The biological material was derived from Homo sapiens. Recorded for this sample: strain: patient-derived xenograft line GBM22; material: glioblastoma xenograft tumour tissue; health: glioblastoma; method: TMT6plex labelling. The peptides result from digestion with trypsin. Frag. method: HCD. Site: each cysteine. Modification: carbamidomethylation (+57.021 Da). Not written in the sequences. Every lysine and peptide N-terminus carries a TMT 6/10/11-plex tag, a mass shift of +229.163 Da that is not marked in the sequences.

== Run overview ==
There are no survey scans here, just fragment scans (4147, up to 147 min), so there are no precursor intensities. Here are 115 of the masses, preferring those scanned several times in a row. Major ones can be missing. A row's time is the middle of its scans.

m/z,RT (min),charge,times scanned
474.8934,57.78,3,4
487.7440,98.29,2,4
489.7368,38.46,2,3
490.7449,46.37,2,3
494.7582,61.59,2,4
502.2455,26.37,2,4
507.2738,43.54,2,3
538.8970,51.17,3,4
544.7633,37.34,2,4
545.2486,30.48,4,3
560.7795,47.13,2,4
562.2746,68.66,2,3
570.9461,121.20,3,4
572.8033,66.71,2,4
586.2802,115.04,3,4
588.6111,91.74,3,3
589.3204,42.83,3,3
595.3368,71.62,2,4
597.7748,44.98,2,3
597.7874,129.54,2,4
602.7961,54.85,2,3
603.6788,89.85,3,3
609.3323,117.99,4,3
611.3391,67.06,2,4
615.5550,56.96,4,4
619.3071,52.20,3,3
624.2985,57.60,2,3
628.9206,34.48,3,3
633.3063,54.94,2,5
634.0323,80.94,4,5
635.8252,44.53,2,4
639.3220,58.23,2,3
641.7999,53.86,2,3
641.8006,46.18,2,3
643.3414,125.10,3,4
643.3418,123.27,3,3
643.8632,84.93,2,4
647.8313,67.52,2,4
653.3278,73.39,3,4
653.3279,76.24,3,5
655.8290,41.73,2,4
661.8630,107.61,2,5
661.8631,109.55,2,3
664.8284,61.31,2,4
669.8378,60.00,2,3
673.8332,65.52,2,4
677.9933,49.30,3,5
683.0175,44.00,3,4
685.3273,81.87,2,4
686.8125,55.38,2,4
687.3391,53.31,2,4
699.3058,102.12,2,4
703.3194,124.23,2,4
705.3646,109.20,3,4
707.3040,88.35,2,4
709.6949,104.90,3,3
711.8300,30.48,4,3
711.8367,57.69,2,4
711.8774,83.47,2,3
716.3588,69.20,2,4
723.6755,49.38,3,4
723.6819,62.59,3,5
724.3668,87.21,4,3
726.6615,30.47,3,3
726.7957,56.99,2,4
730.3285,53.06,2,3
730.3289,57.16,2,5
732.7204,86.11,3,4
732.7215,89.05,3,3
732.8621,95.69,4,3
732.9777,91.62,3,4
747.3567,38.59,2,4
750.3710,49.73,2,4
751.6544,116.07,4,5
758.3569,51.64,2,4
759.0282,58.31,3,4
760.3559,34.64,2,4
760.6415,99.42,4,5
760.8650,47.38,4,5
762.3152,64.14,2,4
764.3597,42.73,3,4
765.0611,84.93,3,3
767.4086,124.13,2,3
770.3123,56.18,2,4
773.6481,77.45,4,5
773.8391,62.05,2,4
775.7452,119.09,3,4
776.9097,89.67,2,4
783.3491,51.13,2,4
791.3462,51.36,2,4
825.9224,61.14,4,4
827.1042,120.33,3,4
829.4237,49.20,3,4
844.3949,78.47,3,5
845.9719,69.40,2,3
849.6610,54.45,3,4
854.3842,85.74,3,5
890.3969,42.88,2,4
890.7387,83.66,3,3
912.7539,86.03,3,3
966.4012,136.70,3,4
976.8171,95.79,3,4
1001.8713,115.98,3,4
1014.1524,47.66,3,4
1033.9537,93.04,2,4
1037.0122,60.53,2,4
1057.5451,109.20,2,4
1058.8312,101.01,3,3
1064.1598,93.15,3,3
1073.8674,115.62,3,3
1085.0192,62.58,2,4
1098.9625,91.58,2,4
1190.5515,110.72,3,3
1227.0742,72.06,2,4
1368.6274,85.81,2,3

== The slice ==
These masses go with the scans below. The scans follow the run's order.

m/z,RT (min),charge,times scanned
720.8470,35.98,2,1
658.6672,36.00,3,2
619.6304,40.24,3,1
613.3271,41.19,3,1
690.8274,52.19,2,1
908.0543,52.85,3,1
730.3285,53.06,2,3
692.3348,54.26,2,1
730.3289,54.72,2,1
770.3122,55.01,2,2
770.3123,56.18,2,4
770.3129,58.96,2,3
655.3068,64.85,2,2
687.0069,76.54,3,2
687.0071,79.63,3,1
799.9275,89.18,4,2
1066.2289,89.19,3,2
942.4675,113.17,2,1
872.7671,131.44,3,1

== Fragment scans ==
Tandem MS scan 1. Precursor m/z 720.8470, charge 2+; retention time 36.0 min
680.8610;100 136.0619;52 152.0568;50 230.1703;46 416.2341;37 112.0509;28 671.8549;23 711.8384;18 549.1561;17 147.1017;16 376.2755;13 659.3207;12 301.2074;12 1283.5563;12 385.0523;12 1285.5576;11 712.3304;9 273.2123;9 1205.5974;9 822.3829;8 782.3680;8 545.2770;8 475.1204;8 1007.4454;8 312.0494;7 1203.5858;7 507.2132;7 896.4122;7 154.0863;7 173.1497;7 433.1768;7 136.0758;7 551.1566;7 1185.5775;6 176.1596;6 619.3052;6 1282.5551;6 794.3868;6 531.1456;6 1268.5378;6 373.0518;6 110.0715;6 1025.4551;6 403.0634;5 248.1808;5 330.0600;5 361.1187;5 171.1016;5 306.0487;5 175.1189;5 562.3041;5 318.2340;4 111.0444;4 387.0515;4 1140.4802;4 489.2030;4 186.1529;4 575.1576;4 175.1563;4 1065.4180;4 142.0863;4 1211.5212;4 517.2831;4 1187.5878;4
What each peak is:
y1+ +K 376.2755
y2+ +Y[+79.9663] 619.3052
y3+ +Y 782.3680
y4+ +N 896.4122
y5+ +E 1025.4551
y6+ +D 1140.4802
b1+ +A 301.2074
b2+ +D 416.2341
b3+ +E 545.2770
b4+ +N 659.3207
b5+ +Y 822.3829
b6+ +Y[+79.9663] 1065.4180
y5-H2O+ 1007.4454
a1+ 273.2123
a3+ 517.2831
a5+ 794.3868
precursor-H3PO4++ 671.8549
precursor-H2O++ 711.8384
precursor-NH3++ 712.3304
immonium Y 136.0758
tag ion 230.1703
Candidate sequences:
#1 ADENYY[+79.9663]K	confident, 99%

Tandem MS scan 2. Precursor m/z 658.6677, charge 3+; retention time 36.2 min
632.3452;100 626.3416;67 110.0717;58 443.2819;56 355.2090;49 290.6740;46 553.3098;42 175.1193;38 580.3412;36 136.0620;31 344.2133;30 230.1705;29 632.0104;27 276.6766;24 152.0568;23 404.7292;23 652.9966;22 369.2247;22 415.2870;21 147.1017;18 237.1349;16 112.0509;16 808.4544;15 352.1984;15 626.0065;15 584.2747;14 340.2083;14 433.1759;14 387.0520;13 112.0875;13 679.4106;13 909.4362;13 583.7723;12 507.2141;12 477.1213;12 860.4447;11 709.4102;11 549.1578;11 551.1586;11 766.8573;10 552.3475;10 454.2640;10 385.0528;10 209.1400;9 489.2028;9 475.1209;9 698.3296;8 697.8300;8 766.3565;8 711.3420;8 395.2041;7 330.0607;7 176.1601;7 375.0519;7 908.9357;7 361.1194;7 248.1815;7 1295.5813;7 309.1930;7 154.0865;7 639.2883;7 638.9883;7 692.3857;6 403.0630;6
What each peak is:
y1+ +R 175.1193
y3+ +PP 369.2247
y5+ +PS 553.3098
y6+ +R 709.4102
y6++ 355.2090
y9++ +VY[+79.9663]D 583.7723
y10+ +E 1295.5813
y11++ +V 697.8300
y12++ +H 766.3565
b1+ +N 344.2133
b2+ +V 443.2819
b3+ +H 580.3412
b3++ 290.6740
b4+ +V 679.4106
b4++ 340.2083
b5+ +E 808.4544
b5++ 404.7292
b6++ +V 454.2640
b9++ +Y[+79.9663]DR 711.3420
y3-NH3+ 352.1984
y6-NH3+ 692.3857
y10-H2O++ 639.2883
a2+ 415.2870
a3+ 552.3475
precursor-H3PO4+++ 626.0065
internal VH-CO 209.1400
internal VH 237.1349
immonium H 110.0717
immonium R-NH3 112.0875
tag ion 230.1705
y9++ isotope 584.2747
y11++ isotope 698.3296
y12++ isotope 766.8573
Candidate sequences:
#1 NVHVEVY[+79.9663]DRPSPPR	confident, 99%

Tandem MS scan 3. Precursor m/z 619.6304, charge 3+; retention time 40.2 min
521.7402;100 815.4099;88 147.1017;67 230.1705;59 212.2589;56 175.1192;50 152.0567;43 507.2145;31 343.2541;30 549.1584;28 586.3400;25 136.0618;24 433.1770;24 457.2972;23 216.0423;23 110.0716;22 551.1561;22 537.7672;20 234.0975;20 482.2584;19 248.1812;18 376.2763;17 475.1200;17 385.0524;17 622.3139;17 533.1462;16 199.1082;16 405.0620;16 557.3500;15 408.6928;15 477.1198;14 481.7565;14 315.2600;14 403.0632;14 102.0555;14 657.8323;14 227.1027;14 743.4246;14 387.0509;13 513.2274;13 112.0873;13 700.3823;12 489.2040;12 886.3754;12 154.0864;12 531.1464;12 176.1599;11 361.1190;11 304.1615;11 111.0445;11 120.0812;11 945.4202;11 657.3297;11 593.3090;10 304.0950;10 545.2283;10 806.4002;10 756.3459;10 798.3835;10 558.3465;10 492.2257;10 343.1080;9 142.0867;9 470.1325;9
What each peak is:
y1+ +R 175.1192
y2+ +E 304.1615
y5++ +Y[+79.9663]IR 408.6928
y6+ +E 945.4202
y7++ +P 521.7402
b1+ +I 343.2541
b2+ +N 457.2972
b3+ +E 586.3400
b4+ +N 700.3823
b5+ +D 815.4099
y7-NH3++ 513.2274
b5-NH3+ 798.3835
a1+ 315.2600
a3+ 558.3465
internal PEY[+79.9663] 470.1325
immonium E 102.0555
immonium R-NH3 112.0873
immonium Y(ph) 216.0423
tag ion 230.1705
Candidate sequences:
#1 INENDPEY[+79.9663]IRER	confident, 99%

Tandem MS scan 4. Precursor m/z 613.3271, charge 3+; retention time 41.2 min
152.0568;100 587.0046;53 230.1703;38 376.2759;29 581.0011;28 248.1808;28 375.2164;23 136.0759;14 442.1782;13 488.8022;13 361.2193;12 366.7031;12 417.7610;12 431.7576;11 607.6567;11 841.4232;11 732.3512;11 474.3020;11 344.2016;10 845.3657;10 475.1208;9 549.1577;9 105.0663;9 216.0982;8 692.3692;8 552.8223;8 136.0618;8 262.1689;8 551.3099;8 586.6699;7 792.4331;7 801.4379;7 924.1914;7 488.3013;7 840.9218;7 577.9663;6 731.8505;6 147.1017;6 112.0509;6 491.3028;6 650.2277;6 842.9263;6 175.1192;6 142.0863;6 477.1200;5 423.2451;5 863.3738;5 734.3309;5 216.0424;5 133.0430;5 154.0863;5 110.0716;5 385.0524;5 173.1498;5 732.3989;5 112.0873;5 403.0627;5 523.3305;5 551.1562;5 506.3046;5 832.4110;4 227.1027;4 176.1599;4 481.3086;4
What each peak is:
y1+ +K 376.2759
y2+ +D 491.3028
y3+ +Y[+79.9663] 734.3309
y4+ +E 863.3738
b2+ +HR 523.3305
b2++ 262.1689
b4++ +PE 375.2164
b5++ +L 431.7576
b6++ +I 488.3013
b7++ +E 552.8223
b9++ +Y[+79.9663]D 731.8505
y4-H2O+ 845.3657
b2-NH3+ 506.3046
b4-NH3+ 732.3989
b4-NH3++ 366.7031
b5-NH3++ 423.2451
immonium H 110.0716
immonium R-NH3 112.0873
immonium Y 136.0759
immonium Y(ph) 216.0424
tag ion 230.1703
b9++ isotope 732.3512
Candidate sequences:
#1 HRPELIEY[+79.9663]DK	confident, 99%

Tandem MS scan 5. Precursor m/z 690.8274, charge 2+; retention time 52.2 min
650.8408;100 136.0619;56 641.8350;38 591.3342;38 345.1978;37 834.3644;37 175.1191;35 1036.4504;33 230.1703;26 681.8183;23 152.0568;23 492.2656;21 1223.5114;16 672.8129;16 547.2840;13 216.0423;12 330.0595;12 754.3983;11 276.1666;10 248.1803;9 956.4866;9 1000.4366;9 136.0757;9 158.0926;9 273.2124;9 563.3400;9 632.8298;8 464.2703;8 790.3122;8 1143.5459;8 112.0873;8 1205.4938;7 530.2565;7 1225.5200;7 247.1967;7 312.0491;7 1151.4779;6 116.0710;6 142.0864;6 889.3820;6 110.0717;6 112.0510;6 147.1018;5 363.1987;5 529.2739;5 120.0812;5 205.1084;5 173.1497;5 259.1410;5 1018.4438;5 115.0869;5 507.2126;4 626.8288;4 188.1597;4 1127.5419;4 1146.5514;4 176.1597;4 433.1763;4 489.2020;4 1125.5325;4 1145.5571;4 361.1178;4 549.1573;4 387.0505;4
What each peak is:
y1+ +R 175.1191
y2+ +T 276.1666
y3+ +S 363.1987
y5+ +PS 547.2840
y6+ +Y[+79.9663] 790.3122
y7+ +V 889.3820
y8+ +F 1036.4504
b1+ +D 345.1978
b2+ +F 492.2656
b3+ +V 591.3342
b4+ +Y[+79.9663] 834.3644
b6+ +PS 1018.4438
y1-NH3+ 158.0926
y2-NH3+ 259.1410
y5-H2O+ 529.2739
y5-NH3+ 530.2565
b6-H2O+ 1000.4366
a2+ 464.2703
a3+ 563.3400
precursor-H3PO4++ 641.8350
precursor-H2O++ 681.8183
immonium R-NH3 112.0873
immonium F 120.0812
immonium Y 136.0757
immonium Y(ph) 216.0423
tag ion 230.1703
Candidate sequences:
#1 DFVY[+79.9663]PSSTR	confident, 99%

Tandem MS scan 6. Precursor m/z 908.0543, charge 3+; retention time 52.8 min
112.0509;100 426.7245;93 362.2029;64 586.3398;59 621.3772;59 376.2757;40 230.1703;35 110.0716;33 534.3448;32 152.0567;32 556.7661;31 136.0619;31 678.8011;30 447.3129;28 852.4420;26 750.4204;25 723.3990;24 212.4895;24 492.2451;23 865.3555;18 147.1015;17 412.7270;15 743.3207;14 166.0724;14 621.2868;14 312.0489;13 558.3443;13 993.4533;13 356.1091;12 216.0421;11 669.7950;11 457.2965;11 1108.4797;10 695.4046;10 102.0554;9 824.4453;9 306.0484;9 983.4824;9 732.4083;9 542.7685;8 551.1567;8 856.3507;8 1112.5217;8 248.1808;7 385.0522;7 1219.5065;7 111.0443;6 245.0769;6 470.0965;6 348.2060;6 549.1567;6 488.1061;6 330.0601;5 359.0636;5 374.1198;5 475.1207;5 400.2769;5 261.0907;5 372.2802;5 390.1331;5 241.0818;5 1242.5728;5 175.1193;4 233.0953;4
What each peak is:
y1+ +K 376.2757
y2+ +A 447.3129
y3+ +S 534.3448
y4+ +S 621.3772
y5+ +E 750.4204
y6+ +Y[+79.9663] 993.4533
y7+ +D 1108.4797
b2+ +GL 400.2769
b3+ +G 457.2965
b4+ +E 586.3398
b5+ +H 723.3990
b5++ 362.2029
b6+ +E 852.4420
b6++ 426.7245
b7+ +M 983.4824
b7++ 492.2451
b8+ +E 1112.5217
b8++ 556.7661
b9++ +E 621.2868
b10++ +D 678.8011
b11++ +E 743.3207
b13++ +ED 865.3555
y5-H2O+ 732.4083
y8-H2O+ 1219.5065
b10-H2O++ 669.7950
b13-H2O++ 856.3507
a2+ 372.2802
a4+ 558.3443
a5+ 695.4046
a6+ 824.4453
internal EM-CO 233.0953
internal ED 245.0769
internal EM 261.0907
internal EED-H2O 356.1091
internal DY[+79.9663] 359.0636
internal EED 374.1198
internal EME 390.1331
internal EDY[+79.9663]-H2O 470.0965
internal EDY[+79.9663] 488.1061
immonium E 102.0554
immonium H 110.0716
immonium Y(ph) 216.0421
tag ion 230.1703
Candidate sequences:
#1 GLGEHEMEEDEEDY[+79.9663]ESSAK	confident, 99%

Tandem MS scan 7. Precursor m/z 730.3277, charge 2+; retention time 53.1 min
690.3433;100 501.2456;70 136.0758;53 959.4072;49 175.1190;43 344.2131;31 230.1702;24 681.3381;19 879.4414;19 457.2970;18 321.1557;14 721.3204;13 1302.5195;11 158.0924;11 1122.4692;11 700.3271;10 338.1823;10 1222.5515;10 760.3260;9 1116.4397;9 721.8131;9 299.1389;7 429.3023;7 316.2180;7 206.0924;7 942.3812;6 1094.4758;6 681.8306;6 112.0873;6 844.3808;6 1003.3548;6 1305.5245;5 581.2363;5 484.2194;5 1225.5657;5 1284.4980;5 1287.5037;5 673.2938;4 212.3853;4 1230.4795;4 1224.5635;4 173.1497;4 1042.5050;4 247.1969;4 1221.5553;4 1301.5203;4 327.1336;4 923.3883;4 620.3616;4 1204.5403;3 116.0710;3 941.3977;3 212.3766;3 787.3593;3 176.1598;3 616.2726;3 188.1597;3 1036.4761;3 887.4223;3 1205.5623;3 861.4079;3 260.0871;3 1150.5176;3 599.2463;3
What each peak is:
y1+ +R 175.1190
y2+ +Y 338.1823
y3+ +Y 501.2456
y4+ +D 616.2726
y5+ +G 673.2938
y6+ +S 760.3260
y7+ +Y[+79.9663] 1003.3548
y8+ +L 1116.4397
b1+ +N 344.2131
b2+ +L 457.2970
b3+ +Y[+79.9663] 700.3271
b4+ +S 787.3593
b5+ +G 844.3808
b6+ +D 959.4072
b7+ +Y 1122.4692
y1-NH3+ 158.0924
y2-NH3+ 321.1557
y3-NH3+ 484.2194
y4-NH3+ 599.2463
b6-H2O+ 941.3977
b6-NH3+ 942.3812
a1+ 316.2180
a2+ 429.3023
a7+ 1094.4758
precursor-H3PO4++ 681.3381
precursor-H2O++ 721.3204
precursor-NH3++ 721.8131
internal SGD 260.0871
internal YY-CO 299.1389
internal YY 327.1336
immonium R-NH3 112.0873
immonium Y 136.0758
tag ion 230.1702
Candidate sequences:
#1 NLY[+79.9663]SGDYYR	confident, 99%

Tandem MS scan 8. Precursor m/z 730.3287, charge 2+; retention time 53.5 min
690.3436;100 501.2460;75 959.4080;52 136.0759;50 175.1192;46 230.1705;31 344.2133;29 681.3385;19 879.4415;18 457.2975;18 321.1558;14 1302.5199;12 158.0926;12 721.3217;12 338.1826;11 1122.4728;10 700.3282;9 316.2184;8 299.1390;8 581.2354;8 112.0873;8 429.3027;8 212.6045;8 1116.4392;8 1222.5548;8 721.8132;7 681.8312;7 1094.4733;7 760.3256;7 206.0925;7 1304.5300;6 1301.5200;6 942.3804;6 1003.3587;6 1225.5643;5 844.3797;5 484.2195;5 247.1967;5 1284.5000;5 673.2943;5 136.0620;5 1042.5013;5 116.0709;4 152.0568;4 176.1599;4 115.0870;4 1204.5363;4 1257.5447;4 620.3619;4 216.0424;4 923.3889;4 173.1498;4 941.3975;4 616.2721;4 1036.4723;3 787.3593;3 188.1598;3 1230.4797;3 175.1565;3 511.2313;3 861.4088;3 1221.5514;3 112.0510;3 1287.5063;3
The same precursor as scan 7 and at about the same time. The peaks in common include that scan's y1+, y2+, y3+, y4+, y5+, y6+, y7+ and y8+.
What each peak is:
y1+ +R 175.1192
y2+ +Y 338.1826
y3+ +Y 501.2460
y4+ +D 616.2721
y5+ +G 673.2943
y6+ +S 760.3256
y7+ +Y[+79.9663] 1003.3587
y8+ +L 1116.4392
b1+ +N 344.2133
b2+ +L 457.2975
b3+ +Y[+79.9663] 700.3282
b4+ +S 787.3593
b5+ +G 844.3797
b6+ +D 959.4080
b7+ +Y 1122.4728
y1-NH3+ 158.0926
y2-NH3+ 321.1558
y3-NH3+ 484.2195
b6-H2O+ 941.3975
b6-NH3+ 942.3804
a1+ 316.2184
a2+ 429.3027
a7+ 1094.4733
precursor-H3PO4++ 681.3385
precursor-H2O++ 721.3217
precursor-NH3++ 721.8132
immonium R-NH3 112.0873
immonium Y 136.0759
immonium Y(ph) 216.0424
tag ion 230.1705
Candidate sequences:
#1 NLY[+79.9663]SGDYYR	confident, 99%

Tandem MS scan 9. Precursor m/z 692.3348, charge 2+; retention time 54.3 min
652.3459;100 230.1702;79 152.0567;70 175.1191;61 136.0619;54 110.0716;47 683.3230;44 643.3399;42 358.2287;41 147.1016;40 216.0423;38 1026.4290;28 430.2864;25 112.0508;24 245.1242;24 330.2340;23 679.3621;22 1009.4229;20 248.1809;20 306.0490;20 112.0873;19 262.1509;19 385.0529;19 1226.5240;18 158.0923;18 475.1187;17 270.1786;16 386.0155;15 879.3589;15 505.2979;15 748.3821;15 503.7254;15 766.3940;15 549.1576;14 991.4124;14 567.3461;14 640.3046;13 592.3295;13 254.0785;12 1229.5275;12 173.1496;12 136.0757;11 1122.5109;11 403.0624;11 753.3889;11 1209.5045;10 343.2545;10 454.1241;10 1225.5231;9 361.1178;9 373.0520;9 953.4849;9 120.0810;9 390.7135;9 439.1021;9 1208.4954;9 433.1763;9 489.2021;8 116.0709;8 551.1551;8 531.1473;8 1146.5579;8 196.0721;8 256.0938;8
What each peak is:
y1+ +R 175.1191
y2+ +S 262.1509
y7+ 879.3589
y8+ +F 1026.4290
b1+ +Q 358.2287
b2+ +F 505.2979
b3+ +S 592.3295
b4+ +S 679.3621
b5+ +S 766.3940
b6+ +Y[+79.9663] 1009.4229
b7+ +L 1122.5109
y1-NH3+ 158.0923
y2-NH3+ 245.1242
b5-H2O+ 748.3821
b6-H2O+ 991.4124
a1+ 330.2340
precursor-H3PO4++ 643.3399
precursor-H2O++ 683.3230
immonium R-NH3 112.0873
immonium F 120.0810
immonium Y 136.0757
immonium Y(ph) 216.0423
tag ion 230.1702
Candidate sequences:
#1 QFSSSY[+79.9663]LSR	probable, 90%

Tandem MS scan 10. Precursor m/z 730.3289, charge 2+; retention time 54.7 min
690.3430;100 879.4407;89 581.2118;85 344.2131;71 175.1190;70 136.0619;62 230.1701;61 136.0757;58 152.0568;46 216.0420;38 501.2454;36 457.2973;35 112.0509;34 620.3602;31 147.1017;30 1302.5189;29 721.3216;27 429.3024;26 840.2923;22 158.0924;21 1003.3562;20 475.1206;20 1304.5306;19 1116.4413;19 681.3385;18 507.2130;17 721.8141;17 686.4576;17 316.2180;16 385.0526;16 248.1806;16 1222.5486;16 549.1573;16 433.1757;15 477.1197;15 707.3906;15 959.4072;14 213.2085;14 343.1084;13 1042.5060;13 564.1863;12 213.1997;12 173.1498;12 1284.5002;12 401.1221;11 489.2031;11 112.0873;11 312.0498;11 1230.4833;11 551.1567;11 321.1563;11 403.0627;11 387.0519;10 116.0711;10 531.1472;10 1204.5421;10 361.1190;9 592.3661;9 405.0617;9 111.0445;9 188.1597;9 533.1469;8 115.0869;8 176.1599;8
The same precursor as scan 8. A modification may sit on another residue here, which would move the fragments between the two sites. The peaks in common include that scan's b1+, b2+, y1+, y7+ and y8+.
What each peak is:
y1+ +R 175.1190
y3+ +YY[+79.9663] 581.2118
y6+ +SGD 840.2923
y7+ +Y 1003.3562
y8+ +L 1116.4413
b1+ +N 344.2131
b2+ +L 457.2973
b3+ +Y 620.3602
b4+ +S 707.3906
b6+ +GD 879.4407
b7+ +Y 1042.5060
y1-NH3+ 158.0924
y2-NH3+ 401.1221
y3-NH3+ 564.1863
a1+ 316.2180
a2+ 429.3024
a3+ 592.3661
precursor-H3PO4++ 681.3385
precursor-H2O++ 721.3216
precursor-NH3++ 721.8141
immonium R-NH3 112.0873
immonium Y 136.0757
immonium Y(ph) 216.0420
tag ion 230.1701
Candidate sequences:
#1 NLYSGDYY[+79.9663]R	probable, 95%

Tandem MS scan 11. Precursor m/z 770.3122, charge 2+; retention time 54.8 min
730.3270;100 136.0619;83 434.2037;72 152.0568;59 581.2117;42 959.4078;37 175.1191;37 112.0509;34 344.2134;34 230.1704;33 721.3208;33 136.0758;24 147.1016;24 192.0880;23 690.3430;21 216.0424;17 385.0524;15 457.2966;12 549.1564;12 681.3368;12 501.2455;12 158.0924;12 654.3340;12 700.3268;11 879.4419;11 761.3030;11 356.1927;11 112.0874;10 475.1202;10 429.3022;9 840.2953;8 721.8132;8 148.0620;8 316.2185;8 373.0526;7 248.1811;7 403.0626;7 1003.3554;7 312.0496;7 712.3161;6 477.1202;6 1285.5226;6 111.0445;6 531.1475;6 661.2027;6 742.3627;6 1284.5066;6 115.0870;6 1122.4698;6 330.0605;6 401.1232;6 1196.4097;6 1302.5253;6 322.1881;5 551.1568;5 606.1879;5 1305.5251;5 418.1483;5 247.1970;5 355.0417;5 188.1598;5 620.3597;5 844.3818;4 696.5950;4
Against scan 10, this peptide measures about 79.97 Da heavier. Recurring here: that scan's b1+, b2+, y1+, y3+ and y6+. Moved by the same mass: that scan's b3+ to 700.3268, b6+ to 959.4078, b7+ to 1122.4698, y8+ to 1196.4097.
What each peak is:
y1+ +R 175.1191
y2+ +Y[+79.9663] 418.1483
y3+ +Y 581.2117
y6+ +SGD 840.2953
y8+ +LY[+79.9663] 1196.4097
b1+ +N 344.2134
b2+ +L 457.2966
b3+ +Y[+79.9663] 700.3268
b5+ +SG 844.3818
b6+ +D 959.4078
b7+ +Y 1122.4698
y1-NH3+ 158.0924
y2-NH3+ 401.1232
a1+ 316.2185
a2+ 429.3022
precursor-H3PO4++ 721.3208
precursor-H2O++ 761.3030
immonium R-NH3 112.0874
immonium Y 136.0758
immonium Y(ph) 216.0424
tag ion 230.1704
Candidate sequences:
#1 NLY[+79.9663]SGDYY[+79.9663]R	confident, 99%

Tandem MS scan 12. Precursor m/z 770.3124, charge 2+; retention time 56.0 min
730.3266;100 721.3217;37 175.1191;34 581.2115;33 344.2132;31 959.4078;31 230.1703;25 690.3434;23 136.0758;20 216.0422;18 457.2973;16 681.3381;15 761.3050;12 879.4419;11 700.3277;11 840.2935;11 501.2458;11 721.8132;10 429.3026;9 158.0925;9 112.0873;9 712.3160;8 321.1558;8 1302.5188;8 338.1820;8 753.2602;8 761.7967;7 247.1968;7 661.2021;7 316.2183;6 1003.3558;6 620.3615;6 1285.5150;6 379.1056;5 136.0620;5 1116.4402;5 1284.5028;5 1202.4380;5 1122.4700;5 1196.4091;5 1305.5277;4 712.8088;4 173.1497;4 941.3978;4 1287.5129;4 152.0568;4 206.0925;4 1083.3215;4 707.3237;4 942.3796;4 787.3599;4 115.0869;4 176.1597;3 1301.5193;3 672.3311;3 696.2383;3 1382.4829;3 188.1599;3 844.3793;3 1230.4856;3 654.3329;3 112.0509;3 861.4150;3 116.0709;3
Same precursor as scan 11. A modification may sit on another residue here, which would move the fragments between the two sites. Recurring here: scan 11's b2+, b3+, b5+, b6+, y1+, y3+, y6+ and y8+.
What each peak is:
y1+ +R 175.1191
y2+ +Y 338.1820
y3+ +Y[+79.9663] 581.2115
y4+ +D 696.2383
y5+ +G 753.2602
y6+ +S 840.2935
y7+ +Y[+79.9663] 1083.3215
y8+ +L 1196.4091
b1+ +N 344.2132
b2+ +L 457.2973
b3+ +Y[+79.9663] 700.3277
b4+ +S 787.3599
b5+ +G 844.3793
b6+ +D 959.4078
b7+ +Y[+79.9663] 1202.4380
y1-NH3+ 158.0925
y2-NH3+ 321.1558
b6-H2O+ 941.3978
b6-NH3+ 942.3796
a1+ 316.2183
a2+ 429.3026
a3+ 672.3311
precursor-H3PO4++ 721.3217
precursor-H2O++ 761.3050
precursor-NH3++ 761.7967
immonium R-NH3 112.0873
immonium Y 136.0758
immonium Y(ph) 216.0422
tag ion 230.1703
Candidate sequences:
#1 NLY[+79.9663]SGDY[+79.9663]YR	confident, 99%

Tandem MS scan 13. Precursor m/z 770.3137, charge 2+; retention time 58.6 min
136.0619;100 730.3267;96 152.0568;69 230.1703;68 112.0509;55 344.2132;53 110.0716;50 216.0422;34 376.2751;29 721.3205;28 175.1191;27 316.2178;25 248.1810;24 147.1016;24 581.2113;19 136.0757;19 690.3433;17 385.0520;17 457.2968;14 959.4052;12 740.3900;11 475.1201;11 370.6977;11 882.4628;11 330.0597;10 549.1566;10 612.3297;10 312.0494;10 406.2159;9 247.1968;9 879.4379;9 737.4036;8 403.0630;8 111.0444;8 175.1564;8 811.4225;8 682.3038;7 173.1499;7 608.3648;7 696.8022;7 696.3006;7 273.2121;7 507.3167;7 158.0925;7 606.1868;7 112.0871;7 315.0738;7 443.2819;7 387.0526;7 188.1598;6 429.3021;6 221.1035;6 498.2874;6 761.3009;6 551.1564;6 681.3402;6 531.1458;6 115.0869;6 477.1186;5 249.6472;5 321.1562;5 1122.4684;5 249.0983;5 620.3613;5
What each peak is:
y1+ +R 175.1191
y3+ +Y[+79.9663]Y 581.2113
b1+ +N 344.2132
b2+ +L 457.2968
b6+ 959.4052
y1-NH3+ 158.0925
y2-NH3+ 321.1562
a1+ 316.2178
a2+ 429.3021
precursor-H3PO4++ 721.3205
precursor-H2O++ 761.3009
immonium R-NH3 112.0871
immonium Y 136.0757
immonium Y(ph) 216.0422
tag ion 230.1703
Candidate sequences:
#1 NLY[+79.9663]SGDY[+79.9663]YR	unlikely, 35%
#2 NLYS[+79.9663]GDY[+79.9663]YR	unlikely, 35%
#3 NLY[+79.9663]SGDYY[+79.9663]R	unlikely, 15%
#4 NLYS[+79.9663]GDYY[+79.9663]R	unlikely, 5%
These differ only in where the modification sits.

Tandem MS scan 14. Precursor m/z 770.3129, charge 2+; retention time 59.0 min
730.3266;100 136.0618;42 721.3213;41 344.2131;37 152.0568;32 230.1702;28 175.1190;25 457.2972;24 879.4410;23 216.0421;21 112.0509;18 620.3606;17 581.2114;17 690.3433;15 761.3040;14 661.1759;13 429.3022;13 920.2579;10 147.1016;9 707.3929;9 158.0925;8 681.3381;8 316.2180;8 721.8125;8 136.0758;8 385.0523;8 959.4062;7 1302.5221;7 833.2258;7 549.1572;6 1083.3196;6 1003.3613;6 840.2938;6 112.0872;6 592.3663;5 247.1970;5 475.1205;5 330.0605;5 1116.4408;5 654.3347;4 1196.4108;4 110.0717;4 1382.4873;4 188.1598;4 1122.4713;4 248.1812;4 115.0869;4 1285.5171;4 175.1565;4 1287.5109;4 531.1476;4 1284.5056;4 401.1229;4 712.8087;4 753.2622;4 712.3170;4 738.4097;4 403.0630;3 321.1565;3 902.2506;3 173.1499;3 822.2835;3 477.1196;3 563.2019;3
Same precursor as scan 12, but 3 min later. A modification may sit on another residue here, which would move the fragments between the two sites. Recurring here: that scan's b1+, b2+, y1+, y7+ and y8+.
What each peak is:
y1+ +R 175.1190
y3+ +Y[+79.9663]Y[+79.9663] 661.1759
y5+ +GD 833.2258
y6+ +S 920.2579
y7+ +Y 1083.3196
y8+ +L 1196.4108
b1+ +N 344.2131
b2+ +L 457.2972
b3+ +Y 620.3606
b4+ +S 707.3929
b6+ +GD 879.4410
b7+ +Y[+79.9663] 1122.4713
y1-NH3+ 158.0925
y2-NH3+ 401.1229
y6-H2O+ 902.2506
a1+ 316.2180
a2+ 429.3022
a3+ 592.3663
precursor-H3PO4++ 721.3213
precursor-H2O++ 761.3040
immonium R-NH3 112.0872
immonium Y 136.0758
immonium Y(ph) 216.0421
tag ion 230.1702
Candidate sequences:
#1 NLYSGDY[+79.9663]Y[+79.9663]R	confident, 99%

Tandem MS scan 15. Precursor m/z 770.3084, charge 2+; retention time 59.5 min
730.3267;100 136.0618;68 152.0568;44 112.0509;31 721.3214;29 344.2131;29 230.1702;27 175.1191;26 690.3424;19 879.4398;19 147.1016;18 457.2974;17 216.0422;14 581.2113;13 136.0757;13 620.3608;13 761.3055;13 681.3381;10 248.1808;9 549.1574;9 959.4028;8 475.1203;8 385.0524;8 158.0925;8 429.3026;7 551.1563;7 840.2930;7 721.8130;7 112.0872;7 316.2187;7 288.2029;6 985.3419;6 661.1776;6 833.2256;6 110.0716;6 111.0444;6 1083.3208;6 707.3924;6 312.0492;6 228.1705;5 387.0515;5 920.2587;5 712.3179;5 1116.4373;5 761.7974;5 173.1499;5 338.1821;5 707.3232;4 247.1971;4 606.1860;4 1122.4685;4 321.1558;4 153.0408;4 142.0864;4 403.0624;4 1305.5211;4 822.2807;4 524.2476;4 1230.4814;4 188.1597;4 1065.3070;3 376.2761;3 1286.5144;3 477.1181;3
Same precursor as scan 11, but 5 min later. A modification may sit on another residue here, which would move the fragments between the two sites. Recurring here: that scan's b1+, b2+, b7+ and y1+.
What each peak is:
y1+ +R 175.1191
y3+ +Y[+79.9663]Y[+79.9663] 661.1776
y5+ +GD 833.2256
y6+ +S 920.2587
y7+ +Y 1083.3208
b1+ +N 344.2131
b2+ +L 457.2974
b3+ +Y 620.3608
b4+ +S 707.3924
b6+ +GD 879.4398
b7+ +Y[+79.9663] 1122.4685
y1-NH3+ 158.0925
y7-H2O+ 1065.3070
a1+ 316.2187
a2+ 429.3026
precursor-H3PO4++ 721.3214
precursor-H2O++ 761.3055
precursor-NH3++ 761.7974
immonium R-NH3 112.0872
immonium Y 136.0757
immonium Y(ph) 216.0422
tag ion 230.1702
Candidate sequences:
#1 NLYSGDY[+79.9663]Y[+79.9663]R	probable, 95%

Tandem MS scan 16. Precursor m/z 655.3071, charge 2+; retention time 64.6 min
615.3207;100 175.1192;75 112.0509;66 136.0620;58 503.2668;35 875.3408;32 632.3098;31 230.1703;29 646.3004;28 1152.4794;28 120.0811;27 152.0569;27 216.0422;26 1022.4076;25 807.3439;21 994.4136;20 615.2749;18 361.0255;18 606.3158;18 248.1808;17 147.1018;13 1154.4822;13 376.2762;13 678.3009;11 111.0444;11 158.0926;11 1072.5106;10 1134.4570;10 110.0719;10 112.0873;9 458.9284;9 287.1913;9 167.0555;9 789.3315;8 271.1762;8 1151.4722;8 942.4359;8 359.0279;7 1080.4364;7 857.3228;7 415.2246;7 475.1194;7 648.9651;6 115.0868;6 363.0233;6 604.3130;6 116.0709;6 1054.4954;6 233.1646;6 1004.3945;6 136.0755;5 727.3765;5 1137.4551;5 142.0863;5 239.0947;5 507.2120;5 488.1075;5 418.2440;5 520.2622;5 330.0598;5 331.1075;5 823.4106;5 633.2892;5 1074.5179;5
What each peak is:
y1+ +R 175.1192
y4+ +Y[+79.9663]FI 678.3009
y5+ +E 807.3439
b1+ +G 287.1913
b3+ +TD 503.2668
b4+ +E 632.3098
b5+ +Y[+79.9663] 875.3408
b6+ +F 1022.4076
y1-NH3+ 158.0926
y2-NH3+ 271.1762
y3-NH3+ 418.2440
y5-H2O+ 789.3315
b5-H2O+ 857.3228
b6-H2O+ 1004.3945
a4+ 604.3130
a6+ 994.4136
precursor-H3PO4++ 606.3158
precursor-H2O++ 646.3004
internal DEY[+79.9663] 488.1075
immonium R-NH3 112.0873
immonium F 120.0811
immonium Y 136.0755
immonium Y(ph) 216.0422
tag ion 230.1703
Candidate sequences:
#1 GTDEY[+79.9663]FIR	confident, 99%

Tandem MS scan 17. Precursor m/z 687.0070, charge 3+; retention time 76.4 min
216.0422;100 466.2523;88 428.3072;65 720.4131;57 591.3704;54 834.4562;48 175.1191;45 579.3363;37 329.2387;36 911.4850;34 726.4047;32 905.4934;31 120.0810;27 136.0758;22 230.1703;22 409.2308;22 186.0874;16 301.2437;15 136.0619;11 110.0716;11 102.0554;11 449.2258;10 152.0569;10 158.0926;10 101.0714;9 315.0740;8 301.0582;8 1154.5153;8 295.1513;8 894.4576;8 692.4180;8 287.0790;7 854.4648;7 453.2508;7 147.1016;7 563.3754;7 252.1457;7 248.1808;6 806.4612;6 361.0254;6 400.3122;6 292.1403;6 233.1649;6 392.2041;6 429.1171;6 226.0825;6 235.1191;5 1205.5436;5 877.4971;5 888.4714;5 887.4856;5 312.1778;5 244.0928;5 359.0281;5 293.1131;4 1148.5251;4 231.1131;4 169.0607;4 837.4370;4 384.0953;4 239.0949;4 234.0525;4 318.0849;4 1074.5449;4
What each peak is:
y1+ +R 175.1191
y2+ +H 312.1778
y3+ +P 409.2308
y4+ +G 466.2523
y5+ +I 579.3363
y6+ +F 726.4047
y7+ +Q 854.4648
y8+ +G 911.4850
y9+ +Y[+79.9663] 1154.5153
b1+ +V 329.2387
b2+ +V 428.3072
b3+ +Y 591.3704
b4+ +E 720.4131
b5+ +N 834.4562
b6+ +A 905.4934
b7+ +Y[+79.9663] 1148.5251
b8+ +G 1205.5436
y1-NH3+ 158.0926
y2-NH3+ 295.1513
y3-NH3+ 392.2041
y4-NH3+ 449.2258
y7-NH3+ 837.4370
y8-NH3+ 894.4576
b6-H2O+ 887.4856
b6-NH3+ 888.4714
a1+ 301.2437
a2+ 400.3122
a3+ 563.3754
a4+ 692.4180
a5+ 806.4612
a6+ 877.4971
internal NA 186.0874
internal EN-H2O 226.0825
internal PH 235.1191
internal EN 244.0928
internal AY[+79.9663]-CO 287.0790
internal GPH 292.1403
internal YE 293.1131
internal Y[+79.9663]G 301.0582
internal AY[+79.9663] 315.0740
internal NAY[+79.9663] 429.1171
immonium Q 101.0714
immonium E 102.0554
immonium H 110.0716
immonium F 120.0810
immonium Y 136.0758
immonium Y(ph) 216.0422
tag ion 230.1703
Candidate sequences:
#1 VVYENAY[+79.9663]GQFIGPHR	confident, 99%

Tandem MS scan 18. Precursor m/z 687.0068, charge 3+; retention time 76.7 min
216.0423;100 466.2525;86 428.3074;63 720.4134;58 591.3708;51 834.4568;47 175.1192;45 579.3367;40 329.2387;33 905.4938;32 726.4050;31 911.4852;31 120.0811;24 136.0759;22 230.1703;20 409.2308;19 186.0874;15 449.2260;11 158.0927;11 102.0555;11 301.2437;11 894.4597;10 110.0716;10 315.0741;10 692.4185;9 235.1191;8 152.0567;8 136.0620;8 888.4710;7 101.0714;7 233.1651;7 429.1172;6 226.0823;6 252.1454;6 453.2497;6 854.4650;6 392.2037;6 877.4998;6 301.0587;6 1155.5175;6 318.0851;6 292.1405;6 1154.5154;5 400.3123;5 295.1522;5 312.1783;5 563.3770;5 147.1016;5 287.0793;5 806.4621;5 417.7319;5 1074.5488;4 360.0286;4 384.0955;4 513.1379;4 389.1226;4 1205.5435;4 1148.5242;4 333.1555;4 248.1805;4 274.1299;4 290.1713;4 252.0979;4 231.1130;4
The same precursor as scan 17 and at about the same time. Shared peaks include scan 17's y2+, y3+, y4+, y5+, y6+, y7+, y8+ and y9+.
What each peak is:
y1+ +R 175.1192
y2+ +H 312.1783
y3+ +P 409.2308
y4+ +G 466.2525
y5+ +I 579.3367
y5++ 290.1713
y6+ +F 726.4050
y7+ +Q 854.4650
y8+ +G 911.4852
y9+ +Y[+79.9663] 1154.5154
b1+ +V 329.2387
b2+ +V 428.3074
b3+ +Y 591.3708
b4+ +E 720.4134
b5+ +N 834.4568
b6+ +A 905.4938
b7+ +Y[+79.9663] 1148.5242
b8+ +G 1205.5435
y1-NH3+ 158.0927
y2-NH3+ 295.1522
y3-NH3+ 392.2037
y4-NH3+ 449.2260
y8-NH3+ 894.4597
b6-NH3+ 888.4710
a1+ 301.2437
a2+ 400.3123
a3+ 563.3770
a4+ 692.4185
a5+ 806.4621
a6+ 877.4998
internal NA 186.0874
internal PH 235.1191
internal AY[+79.9663]-CO 287.0793
internal GPH 292.1405
internal Y[+79.9663]G 301.0587
internal AY[+79.9663] 315.0741
internal GQF 333.1555
internal NAY[+79.9663] 429.1172
immonium Q 101.0714
immonium E 102.0555
immonium H 110.0716
immonium F 120.0811
immonium Y 136.0759
immonium Y(ph) 216.0423
tag ion 230.1703
y9+ isotope 1155.5175
Candidate sequences:
#1 VVYENAY[+79.9663]GQFIGPHR	confident, 99%

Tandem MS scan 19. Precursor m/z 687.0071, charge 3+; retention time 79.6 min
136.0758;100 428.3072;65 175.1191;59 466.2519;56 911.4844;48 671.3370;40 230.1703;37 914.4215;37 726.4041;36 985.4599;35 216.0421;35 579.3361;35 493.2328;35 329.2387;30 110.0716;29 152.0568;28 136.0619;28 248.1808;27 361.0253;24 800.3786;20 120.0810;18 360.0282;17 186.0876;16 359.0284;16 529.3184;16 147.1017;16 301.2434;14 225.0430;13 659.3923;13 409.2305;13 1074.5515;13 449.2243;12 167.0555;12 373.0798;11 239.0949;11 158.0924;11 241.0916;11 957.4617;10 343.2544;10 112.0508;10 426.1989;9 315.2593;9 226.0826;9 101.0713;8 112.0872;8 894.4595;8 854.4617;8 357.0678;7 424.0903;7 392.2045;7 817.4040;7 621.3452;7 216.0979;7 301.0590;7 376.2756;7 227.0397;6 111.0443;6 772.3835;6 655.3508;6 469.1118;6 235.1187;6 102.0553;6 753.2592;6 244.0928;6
Same precursor as scan 17, but 3 min later. A modification may sit on another residue here, which would move the fragments between the two sites. The peaks in common include that scan's b2+, y1+, y3+, y4+, y5+, y6+, y7+ and y8+.
What each peak is:
y1+ +R 175.1191
y3+ +PH 409.2305
y4+ +G 466.2519
y5+ +I 579.3361
y6+ +F 726.4041
y7+ +Q 854.4617
y8+ +G 911.4844
y9+ +Y 1074.5515
b1+ +V 329.2387
b2+ +V 428.3072
b3+ +Y[+79.9663] 671.3370
b4+ +E 800.3786
b5+ +N 914.4215
b6+ +A 985.4599
y1-NH3+ 158.0924
y3-NH3+ 392.2045
y4-NH3+ 449.2243
y8-NH3+ 894.4595
a1+ 301.2434
a4+ 772.3835
a6+ 957.4617
internal NA 186.0876
internal EN-CO 216.0979
internal EN-H2O 226.0826
internal PH 235.1187
internal EN 244.0928
internal Y[+79.9663]E 373.0798
immonium Q 101.0713
immonium E 102.0553
immonium H 110.0716
immonium R-NH3 112.0872
immonium F 120.0810
immonium Y 136.0758
immonium Y(ph) 216.0421
tag ion 230.1703
Candidate sequences:
#1 VVY[+79.9663]ENAYGQFIGPHR	confident, 99%

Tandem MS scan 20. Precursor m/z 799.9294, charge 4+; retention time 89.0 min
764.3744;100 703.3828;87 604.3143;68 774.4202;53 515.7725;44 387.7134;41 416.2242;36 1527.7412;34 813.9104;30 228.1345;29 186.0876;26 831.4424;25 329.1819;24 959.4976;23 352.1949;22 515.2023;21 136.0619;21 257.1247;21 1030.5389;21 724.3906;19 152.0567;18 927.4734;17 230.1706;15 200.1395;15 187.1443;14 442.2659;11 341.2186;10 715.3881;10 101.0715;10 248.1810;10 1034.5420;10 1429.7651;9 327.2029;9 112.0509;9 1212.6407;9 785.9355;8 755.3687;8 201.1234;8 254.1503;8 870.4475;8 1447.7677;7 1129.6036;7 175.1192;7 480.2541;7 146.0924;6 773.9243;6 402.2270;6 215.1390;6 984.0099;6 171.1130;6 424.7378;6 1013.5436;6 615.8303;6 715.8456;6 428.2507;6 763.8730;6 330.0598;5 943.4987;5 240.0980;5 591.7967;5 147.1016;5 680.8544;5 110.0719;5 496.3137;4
What each peak is:
y1+ +R 175.1192
y3+ +PY[+79.9663] 515.2023
y5+ +AK 943.4987
y9++ 715.8456
y10+ +P 1527.7412
y10++ 764.3744
y11++ +V 813.9104
y12++ +L 870.4475
y13++ +N 927.4734
y14++ +I 984.0099
y15++ +T 1034.5420
b4+ 604.3143
b5+ +V 703.3828
b6+ +A 774.4202
b7+ +G 831.4424
b8+ +Q 959.4976
b9+ +A 1030.5389
b10+ +V 1129.6036
y7-H2O++ 591.7967
y10-H2O++ 755.3687
b11-H2O+ 1212.6407
internal VA 171.1130
internal GQ 186.0876
internal TI-CO 187.1443
internal IN-CO 200.1395
internal VT 201.1234
internal TI 215.1390
internal IN 228.1345
internal AGQ 257.1247
internal NLV 327.2029
internal TIN 329.1819
internal INL 341.2186
internal VTIN 428.2507
internal TINL 442.2659
immonium Q 101.0715
tag ion 230.1706
Candidate sequences:
#1 ASTDVAGQAVTINLVPTEEQAKPY[+79.9663]R	probable, 90%

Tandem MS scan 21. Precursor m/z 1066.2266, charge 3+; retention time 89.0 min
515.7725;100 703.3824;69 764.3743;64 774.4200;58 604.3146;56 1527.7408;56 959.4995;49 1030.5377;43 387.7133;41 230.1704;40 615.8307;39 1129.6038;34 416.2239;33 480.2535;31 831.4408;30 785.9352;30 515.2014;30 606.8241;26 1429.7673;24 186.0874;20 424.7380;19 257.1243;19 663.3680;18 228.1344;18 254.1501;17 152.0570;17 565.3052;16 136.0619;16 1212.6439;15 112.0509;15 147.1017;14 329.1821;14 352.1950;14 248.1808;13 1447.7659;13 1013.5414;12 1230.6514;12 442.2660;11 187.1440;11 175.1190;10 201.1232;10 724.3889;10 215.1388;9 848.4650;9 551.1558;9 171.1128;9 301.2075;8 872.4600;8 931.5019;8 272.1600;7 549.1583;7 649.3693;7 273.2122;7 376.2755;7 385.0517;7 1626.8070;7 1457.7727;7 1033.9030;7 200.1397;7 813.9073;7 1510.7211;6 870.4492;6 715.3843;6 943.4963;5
The same neutral mass as scan 20, in a different charge state and at about the same time. The peaks in common include scan 20's b10+, y1+, y3+, y5+, y10+, y10++, y11++ and y12++.
What each peak is:
y1+ +R 175.1190
y3+ +PY[+79.9663] 515.2014
y4+ +K 872.4600
y5+ +A 943.4963
y10+ 1527.7408
y10++ 764.3743
y11+ +V 1626.8070
y11++ 813.9073
y12++ +L 870.4492
b1+ +A 301.2075
b4+ +STD 604.3146
b5+ +V 703.3824
b6+ +A 774.4200
b7+ +G 831.4408
b8+ +Q 959.4995
b9+ +A 1030.5377
b10+ +V 1129.6038
b11+ +T 1230.6514
b13+ +IN 1457.7727
y10-NH3+ 1510.7211
b11-H2O+ 1212.6439
a1+ 273.2122
a8+ 931.5019
internal VA 171.1128
internal GQ 186.0874
internal TI-CO 187.1440
internal IN-CO 200.1397
internal VT 201.1232
internal TI 215.1388
internal IN 228.1344
internal AVT-H2O 254.1501
internal AGQ 257.1243
internal AVT 272.1600
internal TIN 329.1821
internal TINL 442.2660
tag ion 230.1704
Candidate sequences:
#1 ASTDVAGQAVTINLVPTEEQAKPY[+79.9663]R	confident, 99%

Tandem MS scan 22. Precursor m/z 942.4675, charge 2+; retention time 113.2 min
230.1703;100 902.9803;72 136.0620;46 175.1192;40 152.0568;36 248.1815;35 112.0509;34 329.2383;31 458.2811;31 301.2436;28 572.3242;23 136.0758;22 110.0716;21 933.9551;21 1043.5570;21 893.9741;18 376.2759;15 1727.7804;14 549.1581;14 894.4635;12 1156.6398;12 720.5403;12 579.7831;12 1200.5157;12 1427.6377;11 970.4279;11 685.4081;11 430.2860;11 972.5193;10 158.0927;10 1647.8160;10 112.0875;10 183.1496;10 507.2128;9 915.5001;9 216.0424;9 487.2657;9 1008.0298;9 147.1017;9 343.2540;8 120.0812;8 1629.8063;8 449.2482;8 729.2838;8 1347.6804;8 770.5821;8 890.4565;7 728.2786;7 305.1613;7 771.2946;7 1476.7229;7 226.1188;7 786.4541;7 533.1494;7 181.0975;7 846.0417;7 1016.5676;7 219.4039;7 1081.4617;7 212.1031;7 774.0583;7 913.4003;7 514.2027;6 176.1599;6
What each peak is:
y1+ +R 175.1192
y4+ +YY[+79.9663]F 728.2786
b1+ +V 329.2383
b2+ +E 458.2811
b3+ +N 572.3242
b4+ +L 685.4081
b5+ +T 786.4541
b6+ +E 915.5001
b7+ +G 972.5193
b8+ +A 1043.5570
b9+ +I 1156.6398
y1-NH3+ 158.0927
y2-NH3+ 305.1613
a1+ 301.2436
a2+ 430.2860
precursor-NH3++ 933.9551
immonium R-NH3 112.0875
immonium F 120.0812
immonium Y 136.0758
immonium Y(ph) 216.0424
tag ion 230.1703
Candidate sequences:
#1 VENLTEGAIYY[+79.9663]FR	possible, 50%
#2 VENLTEGAIY[+79.9663]YFR	possible, 45%
These differ only in where the modification sits.

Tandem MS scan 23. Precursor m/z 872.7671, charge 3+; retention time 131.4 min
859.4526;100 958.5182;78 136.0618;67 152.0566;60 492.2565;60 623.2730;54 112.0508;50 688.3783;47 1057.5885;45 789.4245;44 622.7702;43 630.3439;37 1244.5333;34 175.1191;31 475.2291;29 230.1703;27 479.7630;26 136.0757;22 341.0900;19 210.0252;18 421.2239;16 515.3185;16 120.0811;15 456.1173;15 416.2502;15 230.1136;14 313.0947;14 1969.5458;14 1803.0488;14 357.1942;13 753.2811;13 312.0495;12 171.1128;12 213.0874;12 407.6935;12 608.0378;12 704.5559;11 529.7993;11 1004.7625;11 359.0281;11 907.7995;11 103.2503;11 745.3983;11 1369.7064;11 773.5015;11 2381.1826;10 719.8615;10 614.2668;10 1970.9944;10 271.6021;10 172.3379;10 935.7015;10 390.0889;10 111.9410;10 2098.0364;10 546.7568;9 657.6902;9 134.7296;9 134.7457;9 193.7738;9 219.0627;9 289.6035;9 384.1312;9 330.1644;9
What each peak is:
y1+ +R 175.1191
y4+ +PGY 492.2565
y6+ +PV 688.3783
y7+ +T 789.4245
y10+ +PY[+79.9663]D 1244.5333
y10++ 622.7702
b1+ +W 416.2502
b2+ +V 515.3185
b3+ +D 630.3439
b5+ +TQ 859.4526
b6+ +V 958.5182
b7+ +V 1057.5885
y4-NH3+ 475.2291
internal TQ 230.1136
internal PY[+79.9663]-CO 313.0947
internal PY[+79.9663] 341.0900
internal PY[+79.9663]D 456.1173
internal PY[+79.9663]DTPV 753.2811
immonium Y 136.0757
tag ion 230.1703
y10++ isotope 623.2730
Candidate sequences:
#1 WVDTQVVLAMPY[+79.9663]DTPVPGYR	confident, 99%

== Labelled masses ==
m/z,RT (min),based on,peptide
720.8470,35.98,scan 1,ADENYY[+79.9663]K
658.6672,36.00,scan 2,NVHVEVY[+79.9663]DRPSPPR
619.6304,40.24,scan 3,INENDPEY[+79.9663]IRER
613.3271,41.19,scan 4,HRPELIEY[+79.9663]DK
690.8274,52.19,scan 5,DFVY[+79.9663]PSSTR
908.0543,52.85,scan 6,GLGEHEMEEDEEDY[+79.9663]ESSAK
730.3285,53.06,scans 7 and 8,NLY[+79.9663]SGDYYR
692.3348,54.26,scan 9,QFSSSY[+79.9663]LSR
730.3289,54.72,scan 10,NLYSGDYY[+79.9663]R
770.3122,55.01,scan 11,NLY[+79.9663]SGDYY[+79.9663]R
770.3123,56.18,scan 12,NLY[+79.9663]SGDY[+79.9663]YR
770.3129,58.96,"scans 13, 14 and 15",NLYSGDY[+79.9663]Y[+79.9663]R
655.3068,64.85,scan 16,GTDEY[+79.9663]FIR
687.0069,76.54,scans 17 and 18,VVYENAY[+79.9663]GQFIGPHR
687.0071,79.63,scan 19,VVY[+79.9663]ENAYGQFIGPHR
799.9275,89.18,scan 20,ASTDVAGQAVTINLVPTEEQAKPY[+79.9663]R
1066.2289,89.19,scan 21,ASTDVAGQAVTINLVPTEEQAKPY[+79.9663]R
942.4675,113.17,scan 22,VENLTEGAIYY[+79.9663]FR (site uncertain)
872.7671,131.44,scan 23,WVDTQVVLAMPY[+79.9663]DTPVPGYR